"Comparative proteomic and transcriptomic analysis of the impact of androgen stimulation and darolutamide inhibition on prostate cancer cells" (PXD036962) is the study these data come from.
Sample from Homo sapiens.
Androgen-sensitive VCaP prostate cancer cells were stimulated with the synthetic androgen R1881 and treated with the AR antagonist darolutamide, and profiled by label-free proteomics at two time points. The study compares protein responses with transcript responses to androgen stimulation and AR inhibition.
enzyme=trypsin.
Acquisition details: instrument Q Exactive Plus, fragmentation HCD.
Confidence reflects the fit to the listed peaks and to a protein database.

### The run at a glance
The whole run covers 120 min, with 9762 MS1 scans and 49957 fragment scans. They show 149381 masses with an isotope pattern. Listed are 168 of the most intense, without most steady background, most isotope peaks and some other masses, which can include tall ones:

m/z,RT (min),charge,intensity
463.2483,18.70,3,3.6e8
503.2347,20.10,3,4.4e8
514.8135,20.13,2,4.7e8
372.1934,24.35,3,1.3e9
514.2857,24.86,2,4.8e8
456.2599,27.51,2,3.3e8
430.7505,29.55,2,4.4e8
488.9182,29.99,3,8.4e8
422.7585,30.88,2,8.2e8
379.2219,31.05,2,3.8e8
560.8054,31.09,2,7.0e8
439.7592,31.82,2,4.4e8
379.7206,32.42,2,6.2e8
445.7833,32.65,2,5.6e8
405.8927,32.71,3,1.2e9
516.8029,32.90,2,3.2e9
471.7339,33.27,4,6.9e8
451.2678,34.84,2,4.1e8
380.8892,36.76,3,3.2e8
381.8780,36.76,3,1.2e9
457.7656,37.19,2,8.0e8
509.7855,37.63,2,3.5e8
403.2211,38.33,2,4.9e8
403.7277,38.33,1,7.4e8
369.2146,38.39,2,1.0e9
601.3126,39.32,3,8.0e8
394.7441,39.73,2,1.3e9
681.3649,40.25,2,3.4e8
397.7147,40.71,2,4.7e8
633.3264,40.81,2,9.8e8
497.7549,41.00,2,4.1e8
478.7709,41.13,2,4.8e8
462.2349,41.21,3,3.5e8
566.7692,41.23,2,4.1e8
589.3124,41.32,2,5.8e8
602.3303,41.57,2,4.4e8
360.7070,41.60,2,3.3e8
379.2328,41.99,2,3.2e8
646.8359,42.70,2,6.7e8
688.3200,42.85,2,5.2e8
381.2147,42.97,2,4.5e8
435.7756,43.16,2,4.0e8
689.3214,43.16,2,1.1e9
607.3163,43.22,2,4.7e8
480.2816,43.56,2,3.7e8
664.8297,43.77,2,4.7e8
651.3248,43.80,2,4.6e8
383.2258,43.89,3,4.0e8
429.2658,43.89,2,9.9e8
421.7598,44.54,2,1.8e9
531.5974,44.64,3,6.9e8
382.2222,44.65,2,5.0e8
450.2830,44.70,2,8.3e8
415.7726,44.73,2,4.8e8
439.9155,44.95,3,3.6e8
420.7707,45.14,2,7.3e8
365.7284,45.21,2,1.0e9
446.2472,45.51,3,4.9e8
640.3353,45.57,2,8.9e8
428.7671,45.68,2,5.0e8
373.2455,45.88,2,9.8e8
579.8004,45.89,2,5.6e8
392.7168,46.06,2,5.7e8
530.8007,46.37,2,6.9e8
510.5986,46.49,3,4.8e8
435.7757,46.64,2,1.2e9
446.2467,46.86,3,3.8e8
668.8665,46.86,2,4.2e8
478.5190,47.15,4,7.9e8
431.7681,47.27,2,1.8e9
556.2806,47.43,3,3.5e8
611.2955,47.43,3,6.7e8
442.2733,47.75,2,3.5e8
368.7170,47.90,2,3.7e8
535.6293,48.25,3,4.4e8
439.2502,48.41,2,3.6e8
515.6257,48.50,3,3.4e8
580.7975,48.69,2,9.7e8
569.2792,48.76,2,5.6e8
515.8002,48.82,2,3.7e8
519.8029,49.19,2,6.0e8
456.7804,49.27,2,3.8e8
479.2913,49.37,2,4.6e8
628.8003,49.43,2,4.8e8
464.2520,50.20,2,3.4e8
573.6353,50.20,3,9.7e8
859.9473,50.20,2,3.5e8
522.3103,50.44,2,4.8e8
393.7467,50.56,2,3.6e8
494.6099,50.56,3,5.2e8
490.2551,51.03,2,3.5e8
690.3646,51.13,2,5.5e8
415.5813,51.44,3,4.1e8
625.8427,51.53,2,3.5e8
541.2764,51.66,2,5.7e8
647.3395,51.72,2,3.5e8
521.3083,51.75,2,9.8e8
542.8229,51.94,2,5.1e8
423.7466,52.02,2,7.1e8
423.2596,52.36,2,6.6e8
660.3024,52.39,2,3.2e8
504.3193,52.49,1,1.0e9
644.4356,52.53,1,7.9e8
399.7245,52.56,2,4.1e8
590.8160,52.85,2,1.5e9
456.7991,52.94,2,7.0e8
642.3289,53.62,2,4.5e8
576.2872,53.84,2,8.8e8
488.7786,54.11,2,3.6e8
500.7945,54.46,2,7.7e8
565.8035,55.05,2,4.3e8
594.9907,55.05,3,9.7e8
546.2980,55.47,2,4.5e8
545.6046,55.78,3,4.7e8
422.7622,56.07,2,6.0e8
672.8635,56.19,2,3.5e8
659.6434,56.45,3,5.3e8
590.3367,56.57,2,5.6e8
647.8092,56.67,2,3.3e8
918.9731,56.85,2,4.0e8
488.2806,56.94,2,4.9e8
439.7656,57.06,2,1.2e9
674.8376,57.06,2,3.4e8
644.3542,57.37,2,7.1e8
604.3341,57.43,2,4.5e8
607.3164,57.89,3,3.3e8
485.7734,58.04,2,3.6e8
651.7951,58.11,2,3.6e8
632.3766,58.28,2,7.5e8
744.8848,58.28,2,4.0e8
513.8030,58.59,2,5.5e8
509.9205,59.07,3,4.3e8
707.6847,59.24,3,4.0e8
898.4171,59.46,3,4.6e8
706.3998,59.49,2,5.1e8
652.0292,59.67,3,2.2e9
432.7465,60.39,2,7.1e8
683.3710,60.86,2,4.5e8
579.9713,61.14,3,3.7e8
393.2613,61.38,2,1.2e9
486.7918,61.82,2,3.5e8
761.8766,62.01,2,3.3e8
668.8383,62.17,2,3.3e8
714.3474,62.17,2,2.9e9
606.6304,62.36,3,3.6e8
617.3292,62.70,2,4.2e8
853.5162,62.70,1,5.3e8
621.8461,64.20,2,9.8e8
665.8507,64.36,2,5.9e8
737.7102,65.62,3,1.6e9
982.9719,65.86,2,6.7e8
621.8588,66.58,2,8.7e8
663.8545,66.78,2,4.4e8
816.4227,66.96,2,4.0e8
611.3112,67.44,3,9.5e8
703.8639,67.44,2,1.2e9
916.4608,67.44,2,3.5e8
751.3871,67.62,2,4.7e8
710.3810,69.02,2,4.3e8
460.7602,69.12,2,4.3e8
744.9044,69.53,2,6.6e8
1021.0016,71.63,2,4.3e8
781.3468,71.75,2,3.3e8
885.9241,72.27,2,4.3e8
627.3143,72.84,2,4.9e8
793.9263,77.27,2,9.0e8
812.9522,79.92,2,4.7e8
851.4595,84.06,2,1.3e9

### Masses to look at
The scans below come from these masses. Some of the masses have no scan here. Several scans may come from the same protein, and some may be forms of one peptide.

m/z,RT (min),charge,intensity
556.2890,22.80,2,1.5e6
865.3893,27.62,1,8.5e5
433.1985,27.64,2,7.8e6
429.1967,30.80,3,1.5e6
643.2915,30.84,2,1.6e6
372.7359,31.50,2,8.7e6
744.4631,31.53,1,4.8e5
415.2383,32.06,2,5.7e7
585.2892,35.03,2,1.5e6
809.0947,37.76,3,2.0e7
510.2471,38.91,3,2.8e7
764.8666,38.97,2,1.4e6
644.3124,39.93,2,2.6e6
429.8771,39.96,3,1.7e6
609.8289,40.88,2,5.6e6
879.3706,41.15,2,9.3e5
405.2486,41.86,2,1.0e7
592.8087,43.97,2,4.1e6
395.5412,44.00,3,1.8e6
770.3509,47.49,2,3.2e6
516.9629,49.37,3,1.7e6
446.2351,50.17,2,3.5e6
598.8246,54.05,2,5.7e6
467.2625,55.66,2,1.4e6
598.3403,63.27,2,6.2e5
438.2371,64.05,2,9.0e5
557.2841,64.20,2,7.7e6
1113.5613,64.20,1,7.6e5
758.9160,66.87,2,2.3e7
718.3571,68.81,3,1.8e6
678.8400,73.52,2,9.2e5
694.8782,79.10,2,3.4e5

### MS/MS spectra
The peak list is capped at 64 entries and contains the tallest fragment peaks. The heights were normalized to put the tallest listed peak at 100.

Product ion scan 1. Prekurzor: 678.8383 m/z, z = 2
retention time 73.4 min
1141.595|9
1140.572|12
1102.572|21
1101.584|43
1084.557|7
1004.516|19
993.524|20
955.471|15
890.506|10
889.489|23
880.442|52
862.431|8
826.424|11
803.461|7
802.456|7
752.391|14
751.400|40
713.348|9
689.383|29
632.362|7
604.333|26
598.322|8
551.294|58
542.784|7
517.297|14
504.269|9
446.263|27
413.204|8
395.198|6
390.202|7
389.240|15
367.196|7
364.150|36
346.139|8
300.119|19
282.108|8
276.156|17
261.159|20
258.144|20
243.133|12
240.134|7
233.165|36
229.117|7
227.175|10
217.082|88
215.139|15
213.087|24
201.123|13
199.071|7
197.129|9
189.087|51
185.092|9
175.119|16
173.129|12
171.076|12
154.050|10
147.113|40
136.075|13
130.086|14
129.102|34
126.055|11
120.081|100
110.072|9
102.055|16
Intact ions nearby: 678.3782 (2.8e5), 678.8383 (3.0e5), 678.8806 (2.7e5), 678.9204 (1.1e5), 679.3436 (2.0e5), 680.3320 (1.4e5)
Proposed peptide: SEFLEFSAGLEK (confidence 99%)
Peaks accounted for: Imm-F 120.081, b2 217.082, y8 880.442, a2 189.087, y1 147.113, y7 751.400, internal-FL-CO 233.165, b3 364.150, y1-H2O 129.102, y4 446.263, y6 604.333, y9 993.524, internal-FL 261.159, y2-H2O 258.144, y2 276.156, Imm-E 102.055, internal-LE-CO 215.139, y3 389.240, y1-NH3 130.086, y5 517.297, internal-LE 243.133, y8-H2O 862.431, b3-H2O 346.139, b2-H2O 199.071, y7-H2O++ 367.196, internal-EFL 390.202

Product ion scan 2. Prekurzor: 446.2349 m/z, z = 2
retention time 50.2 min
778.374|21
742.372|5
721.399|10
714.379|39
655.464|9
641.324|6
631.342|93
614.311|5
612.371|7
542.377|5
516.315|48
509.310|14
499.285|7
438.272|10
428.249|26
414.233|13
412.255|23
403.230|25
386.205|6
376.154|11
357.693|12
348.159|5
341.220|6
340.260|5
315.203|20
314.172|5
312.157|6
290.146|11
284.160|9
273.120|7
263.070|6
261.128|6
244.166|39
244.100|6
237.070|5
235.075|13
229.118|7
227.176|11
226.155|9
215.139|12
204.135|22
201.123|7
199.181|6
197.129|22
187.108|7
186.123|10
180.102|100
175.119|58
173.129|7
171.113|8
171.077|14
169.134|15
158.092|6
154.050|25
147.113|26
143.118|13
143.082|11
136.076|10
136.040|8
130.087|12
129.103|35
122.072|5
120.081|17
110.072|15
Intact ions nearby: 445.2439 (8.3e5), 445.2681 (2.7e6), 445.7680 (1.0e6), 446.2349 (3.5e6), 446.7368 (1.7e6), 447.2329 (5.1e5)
Proposed peptide: LM(+15.99)DLLDR (confidence 99%)
Peaks accounted for: y5 631.342, y1 175.119, y4 516.315, y6-CH4SO 714.379, y3 403.230, b2-CH4SO 197.129, y6 778.374, precursor-CH4SO++ 414.233, y2 290.146, b3 376.154, y4-NH3 499.285, y2-NH3 273.120, y1-NH3 158.092, b3-CH4SO 312.157, y3-NH3 386.205, b2 261.128, a3 348.159, y5-NH3 614.311
Looks chimeric with: GKLEAIITPPPAK/3 at m/z 445.61, with y1 147.113, b2 186.123, y3 315.203, y4 412.255, b4 428.249, y5 509.310, b6 612.371

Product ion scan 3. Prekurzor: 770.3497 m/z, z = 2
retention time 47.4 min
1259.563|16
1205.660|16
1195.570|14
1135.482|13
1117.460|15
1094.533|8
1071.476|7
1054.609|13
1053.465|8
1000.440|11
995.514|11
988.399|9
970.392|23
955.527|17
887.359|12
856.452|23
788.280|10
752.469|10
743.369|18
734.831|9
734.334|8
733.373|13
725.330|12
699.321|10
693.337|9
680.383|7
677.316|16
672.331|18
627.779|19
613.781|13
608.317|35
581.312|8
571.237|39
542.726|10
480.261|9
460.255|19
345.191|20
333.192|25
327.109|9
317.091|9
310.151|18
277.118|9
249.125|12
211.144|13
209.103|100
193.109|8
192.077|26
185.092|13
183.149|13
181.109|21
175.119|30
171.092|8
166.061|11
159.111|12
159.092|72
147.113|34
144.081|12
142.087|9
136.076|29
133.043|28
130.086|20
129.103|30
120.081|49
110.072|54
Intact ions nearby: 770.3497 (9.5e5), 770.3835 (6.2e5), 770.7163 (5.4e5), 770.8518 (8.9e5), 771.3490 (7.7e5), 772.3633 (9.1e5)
Proposed peptide: unassigned

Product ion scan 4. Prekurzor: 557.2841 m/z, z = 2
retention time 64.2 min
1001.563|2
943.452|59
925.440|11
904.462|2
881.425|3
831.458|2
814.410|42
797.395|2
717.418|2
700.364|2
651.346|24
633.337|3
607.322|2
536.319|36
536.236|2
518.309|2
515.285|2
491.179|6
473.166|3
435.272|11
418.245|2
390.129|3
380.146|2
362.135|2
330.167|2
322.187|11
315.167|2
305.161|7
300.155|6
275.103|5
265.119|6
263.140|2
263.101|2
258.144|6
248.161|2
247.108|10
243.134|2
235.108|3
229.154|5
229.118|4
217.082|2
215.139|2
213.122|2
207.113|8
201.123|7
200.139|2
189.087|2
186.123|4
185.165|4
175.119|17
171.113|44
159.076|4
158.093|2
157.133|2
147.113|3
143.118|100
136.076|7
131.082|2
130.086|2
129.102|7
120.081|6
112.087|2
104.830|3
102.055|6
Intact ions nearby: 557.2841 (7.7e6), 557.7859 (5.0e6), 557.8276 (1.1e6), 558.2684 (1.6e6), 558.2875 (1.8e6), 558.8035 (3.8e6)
Proposed peptide: AVEYDTLFR (confidence 99%)
Peaks accounted for: a2 143.118, y7 943.452, b2 171.113, y6 814.410, y4 536.319, y5 651.346, y1 175.119, y2 322.187, y3 435.272, y7-H2O 925.440, internal-VE-CO 201.123, y2-NH3 305.161, Imm-Y 136.076, Imm-E 102.055, Imm-F 120.081, b3 300.155, internal-VE 229.118, y5-H2O 633.337, y1-NH3 158.093, Imm-R-NH3 112.087, internal-DTL 330.167, internal-YDT-H2O 362.135, internal-YDT 380.146, internal-DT-CO 189.087, y3-NH3 418.245, internal-TL 215.139, y4-H2O 518.309, internal-DT 217.082

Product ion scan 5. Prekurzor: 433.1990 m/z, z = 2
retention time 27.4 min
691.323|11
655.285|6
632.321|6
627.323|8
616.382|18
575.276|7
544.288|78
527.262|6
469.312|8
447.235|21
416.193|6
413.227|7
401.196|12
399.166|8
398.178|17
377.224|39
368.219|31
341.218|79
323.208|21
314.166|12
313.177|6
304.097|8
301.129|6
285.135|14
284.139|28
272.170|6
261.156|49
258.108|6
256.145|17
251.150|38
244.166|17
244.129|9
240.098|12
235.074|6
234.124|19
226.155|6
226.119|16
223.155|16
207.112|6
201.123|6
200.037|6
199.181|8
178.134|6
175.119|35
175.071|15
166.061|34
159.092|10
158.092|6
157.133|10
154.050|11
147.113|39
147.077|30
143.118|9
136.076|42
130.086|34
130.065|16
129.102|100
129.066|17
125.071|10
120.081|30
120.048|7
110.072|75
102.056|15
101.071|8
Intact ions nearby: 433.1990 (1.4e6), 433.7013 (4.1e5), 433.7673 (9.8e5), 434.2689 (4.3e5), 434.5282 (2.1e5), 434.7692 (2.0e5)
Proposed peptide: SSM(+15.99)PWNK (confidence 99%)
Peaks accounted for: y1-H2O 129.102, y4 544.288, y2 261.156, y1 147.113, y1-NH3 130.086, a2 147.077, y3 447.235, b2 175.071, precursor-CH4SO++ 401.196, y5 691.323, Imm-W 159.092, y2-NH3 244.129, y5-CH4SO 627.323, b3-H2O 304.097, b3-CH4SO 258.108, b6-CH4SO 655.285, y4-NH3 527.262

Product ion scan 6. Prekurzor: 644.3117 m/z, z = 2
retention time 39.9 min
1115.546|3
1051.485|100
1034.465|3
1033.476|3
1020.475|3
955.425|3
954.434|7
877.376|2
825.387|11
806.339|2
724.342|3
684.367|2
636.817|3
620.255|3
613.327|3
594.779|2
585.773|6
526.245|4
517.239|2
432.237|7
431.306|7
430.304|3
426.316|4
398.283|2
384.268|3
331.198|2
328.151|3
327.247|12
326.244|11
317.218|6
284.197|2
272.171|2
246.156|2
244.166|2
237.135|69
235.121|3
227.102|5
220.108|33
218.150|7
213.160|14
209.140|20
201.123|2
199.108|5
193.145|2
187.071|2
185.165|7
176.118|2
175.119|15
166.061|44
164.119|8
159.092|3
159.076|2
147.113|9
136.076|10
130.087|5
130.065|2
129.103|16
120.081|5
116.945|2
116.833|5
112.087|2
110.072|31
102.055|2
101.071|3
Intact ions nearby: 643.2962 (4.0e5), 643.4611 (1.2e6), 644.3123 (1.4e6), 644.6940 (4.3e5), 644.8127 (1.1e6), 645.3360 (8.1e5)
Proposed peptide: VHPETYEWAR (confidence 99%)
Peaks accounted for: y8 1051.485, b2 237.135, Imm-H 110.072, a2 209.140, y1 175.119, y6 825.387, Imm-Y 136.076, y3 432.237, y7 954.434, y9-H2O++ 585.773, internal-PE 227.102, internal-PE-CO 199.108, y8++ 526.245, Imm-W 159.092, y8-NH3 1034.465, internal-PET 328.151, y5 724.342, internal-HP 235.121, y8-H2O 1033.476, internal-PETYE 620.255, Imm-E 102.055, Imm-R-NH3 112.087, y9++ 594.779, y8-H2O++ 517.239, internal-PETYEW 806.339, y2 246.156

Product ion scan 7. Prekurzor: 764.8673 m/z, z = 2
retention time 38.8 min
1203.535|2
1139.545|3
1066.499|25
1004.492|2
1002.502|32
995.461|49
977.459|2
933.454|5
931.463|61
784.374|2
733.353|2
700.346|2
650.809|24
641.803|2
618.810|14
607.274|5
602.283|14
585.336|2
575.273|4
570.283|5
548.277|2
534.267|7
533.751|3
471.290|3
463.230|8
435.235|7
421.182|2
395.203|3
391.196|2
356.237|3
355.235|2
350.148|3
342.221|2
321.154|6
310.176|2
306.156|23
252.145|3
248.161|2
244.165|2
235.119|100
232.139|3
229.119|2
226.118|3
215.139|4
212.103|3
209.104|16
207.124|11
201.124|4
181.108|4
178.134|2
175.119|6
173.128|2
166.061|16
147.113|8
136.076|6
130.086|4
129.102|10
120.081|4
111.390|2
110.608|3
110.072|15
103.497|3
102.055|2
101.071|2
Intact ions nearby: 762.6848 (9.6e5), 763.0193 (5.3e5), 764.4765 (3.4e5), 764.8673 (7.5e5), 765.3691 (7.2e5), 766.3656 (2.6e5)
Proposed peptide: IDPHAPNEM(+15.99)LYGR (confidence 99%)
Peaks accounted for: y8-CH4SO 931.463, y8 995.461, y9-CH4SO 1002.502, y9 1066.499, y11++ 650.809, internal-PHA 306.156, Imm-H 110.072, y10++ 602.283, y11-CH4SO++ 618.810, b4 463.230, b5 534.267, a4 435.235, Imm-Y 136.076, y1 175.119, y10-CH4SO++ 570.283, a2 201.124, y9++ 533.751, y3 395.203, internal-DPH 350.148, y2 232.139, Imm-E 102.055, y11-H2O++ 641.803, y6 784.374, internal-DPHA 421.182, y8-H2O 977.459, b2 229.119

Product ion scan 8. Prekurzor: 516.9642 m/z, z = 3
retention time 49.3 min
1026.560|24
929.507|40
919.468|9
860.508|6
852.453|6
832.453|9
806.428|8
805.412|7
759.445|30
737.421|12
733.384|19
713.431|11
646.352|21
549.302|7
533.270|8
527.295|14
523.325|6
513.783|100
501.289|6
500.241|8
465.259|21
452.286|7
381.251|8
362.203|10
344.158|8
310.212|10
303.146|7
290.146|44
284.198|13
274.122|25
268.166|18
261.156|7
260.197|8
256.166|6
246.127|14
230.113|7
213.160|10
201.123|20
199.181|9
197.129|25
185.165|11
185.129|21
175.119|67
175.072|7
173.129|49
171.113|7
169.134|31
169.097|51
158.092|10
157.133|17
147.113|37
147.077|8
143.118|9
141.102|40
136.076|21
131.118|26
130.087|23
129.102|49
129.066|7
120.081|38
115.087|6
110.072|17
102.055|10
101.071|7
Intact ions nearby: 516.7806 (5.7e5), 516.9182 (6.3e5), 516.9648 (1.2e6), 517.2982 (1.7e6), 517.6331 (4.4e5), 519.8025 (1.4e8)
Proposed peptide: APVLAAPPVTVKDDR (confidence 99%)
Peaks accounted for: y9++ 513.783, y1 175.119, b2 169.097, internal-VT-CO 173.129, y2 290.146, y8 929.507, a2 141.102, internal-PV-CO 169.134, internal-PV 197.129, y9 1026.560, y8++ 465.259, internal-LA 185.129, internal-VT 201.123, y6 733.384, b3 268.166, internal-LA-CO 157.133, internal-VLA 284.198, internal-VL-CO 185.165, internal-VL 213.160, internal-PVL 310.212, y1-NH3 158.092, y7 832.453, b4 381.251, y4 533.270, y10++ 549.302, b5 452.286, b6 523.325, internal-LAA 256.166

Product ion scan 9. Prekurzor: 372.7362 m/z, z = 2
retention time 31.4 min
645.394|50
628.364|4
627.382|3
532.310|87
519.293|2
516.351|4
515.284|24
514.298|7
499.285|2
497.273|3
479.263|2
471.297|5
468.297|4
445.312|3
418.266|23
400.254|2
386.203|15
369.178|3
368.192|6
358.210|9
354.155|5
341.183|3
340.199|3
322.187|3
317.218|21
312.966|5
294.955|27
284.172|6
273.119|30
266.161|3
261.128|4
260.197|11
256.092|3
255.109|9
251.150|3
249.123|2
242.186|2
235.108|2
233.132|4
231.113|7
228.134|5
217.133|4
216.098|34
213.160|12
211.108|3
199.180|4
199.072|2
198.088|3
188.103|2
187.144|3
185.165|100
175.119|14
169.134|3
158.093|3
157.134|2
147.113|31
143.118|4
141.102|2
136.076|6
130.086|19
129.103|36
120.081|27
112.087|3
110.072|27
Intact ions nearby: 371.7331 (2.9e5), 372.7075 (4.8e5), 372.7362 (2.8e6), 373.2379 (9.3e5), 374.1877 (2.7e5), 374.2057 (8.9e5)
Proposed peptide: VINTGIK (confidence 99%)
Peaks accounted for: a2 185.165, y5 532.310, y6 645.394, y1-H2O 129.103, internal-NT 216.098, y1 147.113, internal-NTG 273.119, y5-NH3 515.284, y4 418.266, y3 317.218, y1-NH3 130.086, internal-INTG 386.203, b2 213.160, y2 260.197, internal-NTG-H2O 255.109, y5-H2O 514.298, internal-IN 228.134, y6-NH3 628.364, internal-NT-H2O 198.088, y6-H2O 627.382, y4-H2O 400.254, y2-H2O 242.186, internal-NT-CO 188.103

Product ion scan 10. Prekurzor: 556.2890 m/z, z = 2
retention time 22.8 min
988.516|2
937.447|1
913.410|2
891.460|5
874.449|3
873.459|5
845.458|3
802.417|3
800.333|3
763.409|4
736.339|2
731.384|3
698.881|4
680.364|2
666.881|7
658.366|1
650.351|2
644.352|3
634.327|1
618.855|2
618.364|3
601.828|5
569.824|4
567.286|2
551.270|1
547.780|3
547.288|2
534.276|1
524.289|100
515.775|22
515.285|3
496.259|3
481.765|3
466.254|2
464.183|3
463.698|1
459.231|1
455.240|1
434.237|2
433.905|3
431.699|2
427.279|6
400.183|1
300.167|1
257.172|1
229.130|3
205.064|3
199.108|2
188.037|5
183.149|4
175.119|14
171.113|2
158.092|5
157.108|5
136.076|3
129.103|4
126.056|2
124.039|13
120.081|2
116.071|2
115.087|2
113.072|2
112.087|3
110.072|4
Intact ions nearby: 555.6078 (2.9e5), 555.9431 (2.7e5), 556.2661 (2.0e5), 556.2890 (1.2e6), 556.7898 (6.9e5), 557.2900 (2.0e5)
Proposed peptide: RQM(+15.99)IYSAAR (confidence 90%)
Peaks accounted for: precursor-CH4SO++ 524.289, y1 175.119, y1-H2O 157.108, y1-NH3 158.092, b8-CH4SO 873.459, y7-CH4SO 763.409, y2-NH3 229.130, Imm-Y 136.076, b5-CH4SO 644.352, Imm-R-NH3 112.087, precursor-NH3++ 547.780, b6-CH4SO 731.384, b7-CH4SO 802.417, y6 680.364, y5 567.286, precursor-H2O++ 547.288, a2 257.172, b8 937.447, y3-NH3 300.167

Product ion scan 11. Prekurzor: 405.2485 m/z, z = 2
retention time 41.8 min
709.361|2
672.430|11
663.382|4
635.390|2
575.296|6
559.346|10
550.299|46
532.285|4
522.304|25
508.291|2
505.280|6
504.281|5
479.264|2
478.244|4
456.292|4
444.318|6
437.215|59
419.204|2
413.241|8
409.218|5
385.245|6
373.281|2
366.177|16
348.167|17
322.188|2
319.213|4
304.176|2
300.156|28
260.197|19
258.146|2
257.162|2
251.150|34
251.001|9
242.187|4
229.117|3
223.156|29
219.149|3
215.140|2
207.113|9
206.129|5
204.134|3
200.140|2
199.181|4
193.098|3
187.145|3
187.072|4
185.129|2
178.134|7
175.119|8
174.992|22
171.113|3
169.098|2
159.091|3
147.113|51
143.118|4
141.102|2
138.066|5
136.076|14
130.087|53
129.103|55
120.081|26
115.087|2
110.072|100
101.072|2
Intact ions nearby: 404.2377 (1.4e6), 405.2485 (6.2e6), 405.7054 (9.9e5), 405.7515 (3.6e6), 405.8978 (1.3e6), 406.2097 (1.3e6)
Proposed peptide: HLDALLK (confidence 99%)
Peaks accounted for: Imm-H 110.072, b4 437.215, y1-H2O 129.103, y1-NH3 130.087, y1 147.113, b5 550.299, b2 251.150, a2 223.156, internal-LDA 300.156, a5 522.304, y2 260.197, b3-H2O 348.167, b3 366.177, y6 672.430, y5 559.346, internal-LDAL 413.241, y4 444.318, a4 409.218, y2-H2O 242.187, internal-DA 187.072, b5-H2O 532.285, b6 663.382, internal-LD 229.117, y3 373.281, b4-H2O 419.204, a6 635.390, internal-AL 185.129

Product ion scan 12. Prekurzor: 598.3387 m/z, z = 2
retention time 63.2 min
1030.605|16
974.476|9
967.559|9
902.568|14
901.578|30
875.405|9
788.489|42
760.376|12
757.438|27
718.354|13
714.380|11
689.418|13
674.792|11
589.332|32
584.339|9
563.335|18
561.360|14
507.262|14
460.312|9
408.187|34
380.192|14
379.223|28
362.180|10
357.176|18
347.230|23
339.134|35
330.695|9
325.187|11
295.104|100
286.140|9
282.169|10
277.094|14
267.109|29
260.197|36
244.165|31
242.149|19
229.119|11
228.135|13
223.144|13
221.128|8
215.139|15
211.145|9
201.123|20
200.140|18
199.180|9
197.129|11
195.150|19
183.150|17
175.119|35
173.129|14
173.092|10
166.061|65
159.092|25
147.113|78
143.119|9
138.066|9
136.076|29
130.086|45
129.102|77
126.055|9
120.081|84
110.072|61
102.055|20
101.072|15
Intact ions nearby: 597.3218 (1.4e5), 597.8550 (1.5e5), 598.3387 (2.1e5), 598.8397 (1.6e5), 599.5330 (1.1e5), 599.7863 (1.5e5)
Proposed peptide: (+27.99)-HEIVQTLSLK (confidence 90%)
Peaks accounted for: b2 295.104, y1 147.113, y1-H2O 129.102, b1 166.061, Imm-H 110.072, y1-NH3 130.086, y7 788.489, y2 260.197, b3 408.187, precursor-H2O++ 589.332, y8 901.578, a2 267.109, y3 347.230, Imm-E 102.055, internal-LS 201.123, internal-VQ-CO 200.140, y9 1030.605, internal-TL 215.139, Imm-Q 101.072, b2-H2O 277.094, a3 380.192, y5 561.360, b4 507.262, internal-LS-CO 173.129, b6-H2O 718.354, y6 689.418, internal-VQ 228.135, internal-TL-H2O 197.129, y4 460.312, a1 138.066

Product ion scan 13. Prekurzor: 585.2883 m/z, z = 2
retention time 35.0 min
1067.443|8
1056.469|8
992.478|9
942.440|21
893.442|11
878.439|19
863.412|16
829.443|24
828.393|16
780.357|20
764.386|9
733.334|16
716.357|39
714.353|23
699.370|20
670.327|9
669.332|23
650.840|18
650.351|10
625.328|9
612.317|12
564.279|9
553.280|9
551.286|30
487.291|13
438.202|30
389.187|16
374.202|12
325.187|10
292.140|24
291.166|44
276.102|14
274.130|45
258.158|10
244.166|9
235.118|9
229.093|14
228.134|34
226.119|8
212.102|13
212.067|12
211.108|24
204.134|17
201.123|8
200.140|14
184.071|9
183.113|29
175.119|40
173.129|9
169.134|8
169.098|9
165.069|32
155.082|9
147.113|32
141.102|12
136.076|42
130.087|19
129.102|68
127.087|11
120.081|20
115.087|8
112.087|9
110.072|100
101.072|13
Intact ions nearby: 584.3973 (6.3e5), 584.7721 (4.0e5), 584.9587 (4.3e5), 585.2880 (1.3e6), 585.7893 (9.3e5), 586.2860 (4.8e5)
Proposed peptide: LNNNYLM(+15.99)SGK (confidence 99%)
Peaks accounted for: y1-H2O 129.102, y3 291.166, Imm-Y 136.076, b2 228.134, y1 147.113, y4 438.202, y5 551.286, b2-NH3 211.108, y6 714.353, y8 942.440, y1-NH3 130.087, y8-CH4SO 878.439, y2 204.134, y7 828.393, a2 200.140, y5-CH4SO 487.291, y4-CH4SO 374.202, y6-CH4SO 650.351, y9-CH4SO 992.478

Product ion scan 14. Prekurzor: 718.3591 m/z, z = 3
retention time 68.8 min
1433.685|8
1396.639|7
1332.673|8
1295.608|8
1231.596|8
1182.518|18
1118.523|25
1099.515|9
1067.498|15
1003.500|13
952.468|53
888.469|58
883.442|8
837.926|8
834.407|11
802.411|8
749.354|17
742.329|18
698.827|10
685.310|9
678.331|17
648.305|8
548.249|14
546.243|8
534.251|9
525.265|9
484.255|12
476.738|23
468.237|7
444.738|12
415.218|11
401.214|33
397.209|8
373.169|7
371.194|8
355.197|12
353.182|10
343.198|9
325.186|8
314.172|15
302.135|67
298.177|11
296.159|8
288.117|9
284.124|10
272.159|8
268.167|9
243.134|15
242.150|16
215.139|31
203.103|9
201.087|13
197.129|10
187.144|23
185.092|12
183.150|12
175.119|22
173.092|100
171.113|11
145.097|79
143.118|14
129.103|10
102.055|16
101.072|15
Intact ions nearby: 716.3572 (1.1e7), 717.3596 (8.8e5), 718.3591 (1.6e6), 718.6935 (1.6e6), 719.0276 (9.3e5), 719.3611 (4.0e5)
Proposed peptide: TAELAGITTLDDPLGHM(+15.99)PER (confidence 99%)
Peaks accounted for: b2 173.092, a2 145.097, b3 302.135, y8-CH4SO 888.469, y8 952.468, y3 401.214, internal-IT 215.139, y10-CH4SO 1118.523, internal-IT-CO 187.144, y8++ 476.738, y1 175.119, y6 742.329, y10 1182.518, y6-CH4SO 678.331, y13++ 749.354, internal-LAG 242.150, Imm-E 102.055, internal-AEL 314.172, internal-EL 243.134, y9 1067.498, y4 548.249, internal-GI-CO 143.118, internal-AE 201.087, y9-CH4SO 1003.500, internal-TT-H2O 185.092, y4-CH4SO 484.255, y8-CH4SO++ 444.738, b4 415.218, internal-GI 171.113, y15++ 834.407, y12++ 698.827, b3-H2O 284.124, internal-IT-H2O 197.129, y9++ 534.251, b6-H2O 525.265, y5 685.310, internal-TT 203.103, internal-AGIT 343.198, internal-PLG 268.167, y15-CH4SO++ 802.411, internal-GIT 272.159, y11 1295.608, internal-AEL-H2O 296.159, internal-ELAG 371.194, b4-H2O 397.209, y11++ 648.305

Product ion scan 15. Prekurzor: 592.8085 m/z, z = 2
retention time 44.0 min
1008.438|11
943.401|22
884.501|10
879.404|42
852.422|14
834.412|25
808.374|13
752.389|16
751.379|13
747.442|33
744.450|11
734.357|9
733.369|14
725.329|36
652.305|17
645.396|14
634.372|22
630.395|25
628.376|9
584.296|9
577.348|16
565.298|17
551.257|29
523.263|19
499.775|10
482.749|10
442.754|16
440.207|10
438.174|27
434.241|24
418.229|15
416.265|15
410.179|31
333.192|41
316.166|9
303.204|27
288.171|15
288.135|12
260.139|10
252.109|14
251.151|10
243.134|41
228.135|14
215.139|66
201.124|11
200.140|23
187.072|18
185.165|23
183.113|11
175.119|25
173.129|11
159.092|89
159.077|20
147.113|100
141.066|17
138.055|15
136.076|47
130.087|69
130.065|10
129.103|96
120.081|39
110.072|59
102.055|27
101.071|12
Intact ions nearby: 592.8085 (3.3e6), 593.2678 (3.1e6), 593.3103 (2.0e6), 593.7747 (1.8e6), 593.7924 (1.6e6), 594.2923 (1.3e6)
Proposed peptide: GENHLTVTWK (confidence 99%)
Peaks accounted for: y1 147.113, y1-H2O 129.103, Imm-W 159.092, y1-NH3 130.087, internal-LT 215.139, Imm-H 110.072, y2 333.192, y6 747.442, a4 410.179, b5 551.257, Imm-E 102.055, b4 438.174, b8-H2O 834.412, y3 434.241, a2 159.077, a5 523.263, b2 187.072, b6 652.305, y7++ 442.754, b8 852.422, b7-H2O 733.369, internal-NH 252.109, b7 751.379, internal-TW 288.135, internal-TV-H2O 183.113, internal-TV-CO 173.129, internal-TV 201.124, internal-TW-CO 260.139, y7 884.501, y8++ 499.775, internal-HL 251.151, y2-NH3 316.166, precursor-NH3++ 584.296
Looks chimeric with: LEAM(+15.99)C(+57.02)FDGVK/2 at m/z 593.27, with b2 243.134, y3 303.204, y4 418.229, y5 565.298, y6 725.329, y8 943.401

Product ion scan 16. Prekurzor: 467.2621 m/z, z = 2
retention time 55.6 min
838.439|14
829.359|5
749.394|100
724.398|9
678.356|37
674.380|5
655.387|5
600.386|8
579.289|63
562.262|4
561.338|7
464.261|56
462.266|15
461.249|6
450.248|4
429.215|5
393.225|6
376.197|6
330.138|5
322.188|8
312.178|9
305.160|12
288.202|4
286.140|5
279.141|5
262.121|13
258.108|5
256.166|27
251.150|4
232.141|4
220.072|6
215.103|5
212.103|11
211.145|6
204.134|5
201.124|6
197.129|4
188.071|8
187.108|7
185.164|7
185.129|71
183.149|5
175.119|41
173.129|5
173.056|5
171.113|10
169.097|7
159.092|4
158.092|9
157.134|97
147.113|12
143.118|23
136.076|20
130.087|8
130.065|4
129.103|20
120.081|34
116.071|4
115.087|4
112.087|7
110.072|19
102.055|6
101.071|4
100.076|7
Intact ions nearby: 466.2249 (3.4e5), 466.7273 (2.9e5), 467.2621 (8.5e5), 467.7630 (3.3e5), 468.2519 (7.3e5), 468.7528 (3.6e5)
Proposed peptide: ALAVDAAFR (confidence 99%)
Peaks accounted for: y7 749.394, a2 157.134, b2 185.129, y5 579.289, y4 464.261, y1 175.119, y6 678.356, Imm-F 120.081, b3 256.166, internal-AV-CO 143.118, y2-NH3 305.160, internal-AV 171.113, y1-NH3 158.092, y2 322.188, Imm-R-NH3 112.087, internal-VD-CO 187.108, y3 393.225, y3-NH3 376.197, internal-VD 215.103, internal-DAA 258.108, internal-AVD 286.140, y5-NH3 562.262

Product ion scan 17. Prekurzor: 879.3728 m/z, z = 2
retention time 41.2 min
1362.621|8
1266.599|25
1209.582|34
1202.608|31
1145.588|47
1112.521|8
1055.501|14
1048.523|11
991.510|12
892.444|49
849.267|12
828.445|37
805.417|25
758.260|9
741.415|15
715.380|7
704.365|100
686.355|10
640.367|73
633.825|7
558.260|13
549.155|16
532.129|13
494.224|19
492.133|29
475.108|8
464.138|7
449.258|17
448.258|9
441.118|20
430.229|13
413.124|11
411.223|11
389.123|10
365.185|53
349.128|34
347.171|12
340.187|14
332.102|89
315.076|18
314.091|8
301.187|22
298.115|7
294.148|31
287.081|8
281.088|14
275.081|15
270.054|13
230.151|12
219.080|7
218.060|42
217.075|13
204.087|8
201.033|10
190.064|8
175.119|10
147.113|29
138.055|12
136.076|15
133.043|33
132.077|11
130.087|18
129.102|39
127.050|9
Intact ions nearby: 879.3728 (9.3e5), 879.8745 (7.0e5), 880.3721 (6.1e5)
Proposed peptide: C(+57.02)GNC(+57.02)GPGYSTPLEAM(+15.99)K (confidence 99%)
Peaks accounted for: y6 704.365, b3 332.102, y6-CH4SO 640.367, y3 365.185, y8 892.444, y11-CH4SO 1145.588, b2 218.060, y1-H2O 129.102, y8-CH4SO 828.445, y11 1209.582, a1 133.043, y2 294.148, y12-CH4SO 1202.608, y1 147.113, b4 492.133, y7 805.417, y12 1266.599, y3-CH4SO 301.187, y4 494.224, y1-NH3 130.087, b3-NH3 315.076, b5 549.155, y7-CH4SO 741.415, Imm-Y 136.076, internal-NC(+57.02) 275.081, y9 1055.501, internal-PLE 340.187, b5-NH3 532.129, internal-PLEAM(+15.99) 558.260, y4-CH4SO 430.229, y2-CH4SO 230.151, y9-CH4SO 991.510, b8-NH3 849.267, internal-PLEA 411.223, y6-H2O 686.355, internal-GNC(+57.02)G 389.123, b4-NH3 475.108, b3-H2O 314.091, a2 190.064, y10 1112.521, a4 464.138, internal-AM(+15.99) 219.080

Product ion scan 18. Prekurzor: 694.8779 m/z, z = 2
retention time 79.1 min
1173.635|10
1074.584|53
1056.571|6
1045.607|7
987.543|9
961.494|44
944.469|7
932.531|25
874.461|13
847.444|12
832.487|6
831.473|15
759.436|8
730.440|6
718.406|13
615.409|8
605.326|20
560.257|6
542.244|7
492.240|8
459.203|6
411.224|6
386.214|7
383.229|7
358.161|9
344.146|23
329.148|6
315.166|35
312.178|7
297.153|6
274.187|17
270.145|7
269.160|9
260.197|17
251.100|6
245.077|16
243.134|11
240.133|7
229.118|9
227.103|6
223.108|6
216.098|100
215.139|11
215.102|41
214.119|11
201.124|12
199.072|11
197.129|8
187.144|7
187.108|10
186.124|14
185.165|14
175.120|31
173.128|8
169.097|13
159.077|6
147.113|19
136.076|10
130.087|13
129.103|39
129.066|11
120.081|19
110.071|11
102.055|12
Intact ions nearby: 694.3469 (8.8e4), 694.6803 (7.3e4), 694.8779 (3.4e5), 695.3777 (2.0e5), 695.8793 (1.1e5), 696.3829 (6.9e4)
Proposed peptide: TNVINEILSTER (confidence 99%)
Peaks accounted for: b2 216.098, y9 1074.584, y8 961.494, b3 315.166, y1 175.120, y5 605.326, y6 718.406, Imm-E 102.055, y7 847.444, b2-NH3 199.072, y10 1173.635, y4 492.240, y8-NH3 944.469, y9-H2O 1056.571, b3-H2O 297.153, b4-NH3 411.224

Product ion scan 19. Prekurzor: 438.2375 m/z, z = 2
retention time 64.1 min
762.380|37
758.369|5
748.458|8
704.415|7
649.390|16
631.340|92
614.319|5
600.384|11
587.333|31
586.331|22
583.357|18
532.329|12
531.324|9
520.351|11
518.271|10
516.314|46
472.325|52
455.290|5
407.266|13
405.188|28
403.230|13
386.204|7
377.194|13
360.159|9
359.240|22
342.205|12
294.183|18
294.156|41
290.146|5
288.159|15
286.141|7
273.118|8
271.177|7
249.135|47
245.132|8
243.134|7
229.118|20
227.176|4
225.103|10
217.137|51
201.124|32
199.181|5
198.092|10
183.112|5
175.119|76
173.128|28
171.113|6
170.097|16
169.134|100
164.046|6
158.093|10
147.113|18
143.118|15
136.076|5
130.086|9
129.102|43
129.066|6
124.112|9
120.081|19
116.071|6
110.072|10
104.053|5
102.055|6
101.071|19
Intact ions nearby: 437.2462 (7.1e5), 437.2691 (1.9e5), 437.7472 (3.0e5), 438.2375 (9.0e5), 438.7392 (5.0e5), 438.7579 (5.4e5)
Relative to scan 2, the neutral mass is about 15.99 Da lighter. Recurring here: scan 2's y1, y2, y3, y4 and y5. Moved by the same mass: that scan's b2 to 245.132, b3 to 360.159, y6 to 762.380.
Proposed peptide: LMDLLDR (confidence 99%)
Peaks accounted for: y5 631.340, y1 175.119, a2 217.137, y4 516.314, y6 762.380, b5 586.331, y3 403.230, internal-DLL 342.205, y1-NH3 158.093, b3 360.159, b2 245.132, y2-NH3 273.118, y3-NH3 386.204, Imm-M 104.053, y5-NH3 614.319, y2 290.146

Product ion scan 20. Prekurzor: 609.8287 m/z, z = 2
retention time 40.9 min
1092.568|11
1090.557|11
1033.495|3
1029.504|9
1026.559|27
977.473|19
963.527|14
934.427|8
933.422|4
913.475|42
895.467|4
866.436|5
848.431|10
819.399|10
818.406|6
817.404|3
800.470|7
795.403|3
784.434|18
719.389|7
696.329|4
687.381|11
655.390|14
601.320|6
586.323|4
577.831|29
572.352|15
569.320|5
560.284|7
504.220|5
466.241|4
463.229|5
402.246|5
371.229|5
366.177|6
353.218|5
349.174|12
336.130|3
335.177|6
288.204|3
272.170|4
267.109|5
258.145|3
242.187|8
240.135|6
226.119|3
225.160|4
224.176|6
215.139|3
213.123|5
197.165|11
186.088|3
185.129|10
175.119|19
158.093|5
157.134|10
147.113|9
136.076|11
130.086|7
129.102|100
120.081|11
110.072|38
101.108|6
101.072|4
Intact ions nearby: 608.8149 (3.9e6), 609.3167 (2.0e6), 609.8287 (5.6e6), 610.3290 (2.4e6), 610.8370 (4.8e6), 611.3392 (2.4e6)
Proposed peptide: KLEEM(+15.99)GLNLR (confidence 99%)
Peaks accounted for: y8-CH4SO 913.475, precursor-CH4SO++ 577.831, y9-CH4SO 1026.559, y1 175.119, y8 977.473, y7-CH4SO 784.434, y5 572.352, y6-CH4SO 655.390, y9 1090.557, y7 848.431, b2 242.187, y6 719.389, a1 101.108, precursor-NH3++ 601.320, b2-H2O 224.176, b3-H2O 353.218, y3 402.246, y1-NH3 158.093, b3 371.229, b2-NH3 225.160, y2 288.204

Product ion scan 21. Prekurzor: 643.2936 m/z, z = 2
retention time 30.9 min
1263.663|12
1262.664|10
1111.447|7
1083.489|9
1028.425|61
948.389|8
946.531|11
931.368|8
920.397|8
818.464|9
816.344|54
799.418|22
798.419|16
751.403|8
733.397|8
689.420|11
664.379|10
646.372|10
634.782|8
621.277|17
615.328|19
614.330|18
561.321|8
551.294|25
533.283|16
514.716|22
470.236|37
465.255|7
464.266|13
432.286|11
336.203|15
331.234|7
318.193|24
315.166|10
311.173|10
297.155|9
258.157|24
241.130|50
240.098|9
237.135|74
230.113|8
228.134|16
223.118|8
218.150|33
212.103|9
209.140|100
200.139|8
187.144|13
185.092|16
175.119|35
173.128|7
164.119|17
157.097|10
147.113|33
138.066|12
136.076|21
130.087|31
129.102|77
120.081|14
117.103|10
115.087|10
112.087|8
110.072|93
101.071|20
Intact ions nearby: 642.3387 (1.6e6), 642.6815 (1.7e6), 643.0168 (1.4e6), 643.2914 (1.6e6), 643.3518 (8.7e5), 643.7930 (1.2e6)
Proposed peptide: TRPDGNC(+57.02)FYR (confidence 99%)
Peaks accounted for: y8 1028.425, y6 816.344, b2-NH3 241.130, b4 470.236, y1 175.119, b2 258.157, y8++ 514.716, Imm-Y 136.076, Imm-F 120.081, Imm-R-NH3 112.087, b8 948.389, y7 931.368, precursor-NH3++ 634.782

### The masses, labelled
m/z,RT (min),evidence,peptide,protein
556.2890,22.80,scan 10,RQM(+15.99)IYSAAR,PRRC1
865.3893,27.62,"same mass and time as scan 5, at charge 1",SSM(+15.99)PWNK,NSUN2
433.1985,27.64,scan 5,SSM(+15.99)PWNK,NSUN2
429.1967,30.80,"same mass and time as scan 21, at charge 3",TRPDGNC(+57.02)FYR,OTUB1
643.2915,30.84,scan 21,TRPDGNC(+57.02)FYR,OTUB1
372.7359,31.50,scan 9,VINTGIK,NSUN2
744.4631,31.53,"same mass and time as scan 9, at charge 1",VINTGIK,NSUN2
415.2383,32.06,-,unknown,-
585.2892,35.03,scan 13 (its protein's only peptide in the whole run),LNNNYLM(+15.99)SGK,CENPC (rests on one peptide)
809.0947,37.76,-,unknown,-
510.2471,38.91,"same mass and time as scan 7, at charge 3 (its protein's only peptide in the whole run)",IDPHAPNEM(+15.99)LYGR,LANCL1 (rests on one peptide)
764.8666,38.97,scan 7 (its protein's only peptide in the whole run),IDPHAPNEM(+15.99)LYGR,LANCL1 (rests on one peptide)
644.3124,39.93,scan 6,VHPETYEWAR,SUPT6H
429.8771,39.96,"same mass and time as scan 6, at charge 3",VHPETYEWAR,SUPT6H
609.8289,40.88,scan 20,KLEEM(+15.99)GLNLR,RAB11FIP1
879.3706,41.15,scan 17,C(+57.02)GNC(+57.02)GPGYSTPLEAM(+15.99)K,SELENBP1
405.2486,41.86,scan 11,HLDALLK,STAG1
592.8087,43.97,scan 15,GENHLTVTWK,SUPT6H
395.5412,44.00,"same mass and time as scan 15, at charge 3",GENHLTVTWK,SUPT6H
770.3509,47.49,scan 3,unknown,-
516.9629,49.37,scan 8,APVLAAPPVTVKDDR,COBL
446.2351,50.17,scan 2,LM(+15.99)DLLDR,RAP1GDS1
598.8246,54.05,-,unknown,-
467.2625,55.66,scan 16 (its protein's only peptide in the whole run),ALAVDAAFR,SAC3D1 (rests on one peptide)
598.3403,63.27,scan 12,(+27.99)-HEIVQTLSLK,SELENBP1
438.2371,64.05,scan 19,LMDLLDR,RAP1GDS1
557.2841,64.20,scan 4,AVEYDTLFR,AP1G2
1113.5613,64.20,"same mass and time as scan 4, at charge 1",AVEYDTLFR,AP1G2
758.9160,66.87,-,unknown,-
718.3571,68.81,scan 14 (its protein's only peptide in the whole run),TAELAGITTLDDPLGHM(+15.99)PER,MYD88 (rests on one peptide)
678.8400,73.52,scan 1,SEFLEFSAGLEK,SYTL2 (or a close relative)
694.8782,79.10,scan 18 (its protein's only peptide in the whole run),TNVINEILSTER,ARHGEF4 (rests on one peptide)

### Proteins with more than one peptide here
- Scans 5 and 9: 2 peptides of RNA cytosine C(5)-methyltransferase NSUN2 (NSUN2, Q08J23). These scans cover residues 431-437 and 580-586 of its 767 residues.
- Scans 6 and 15: 2 peptides of Transcription elongation factor SPT6 (SUPT6H, Q7KZ85). These scans cover residues 1058-1067 and 1363-1372 of its 1726 residues.
- Scans 12 and 17: 2 peptides of Methanethiol oxidase (SELENBP1, Q13228). These scans cover residues 5-20 and 236-245 of its 472 residues.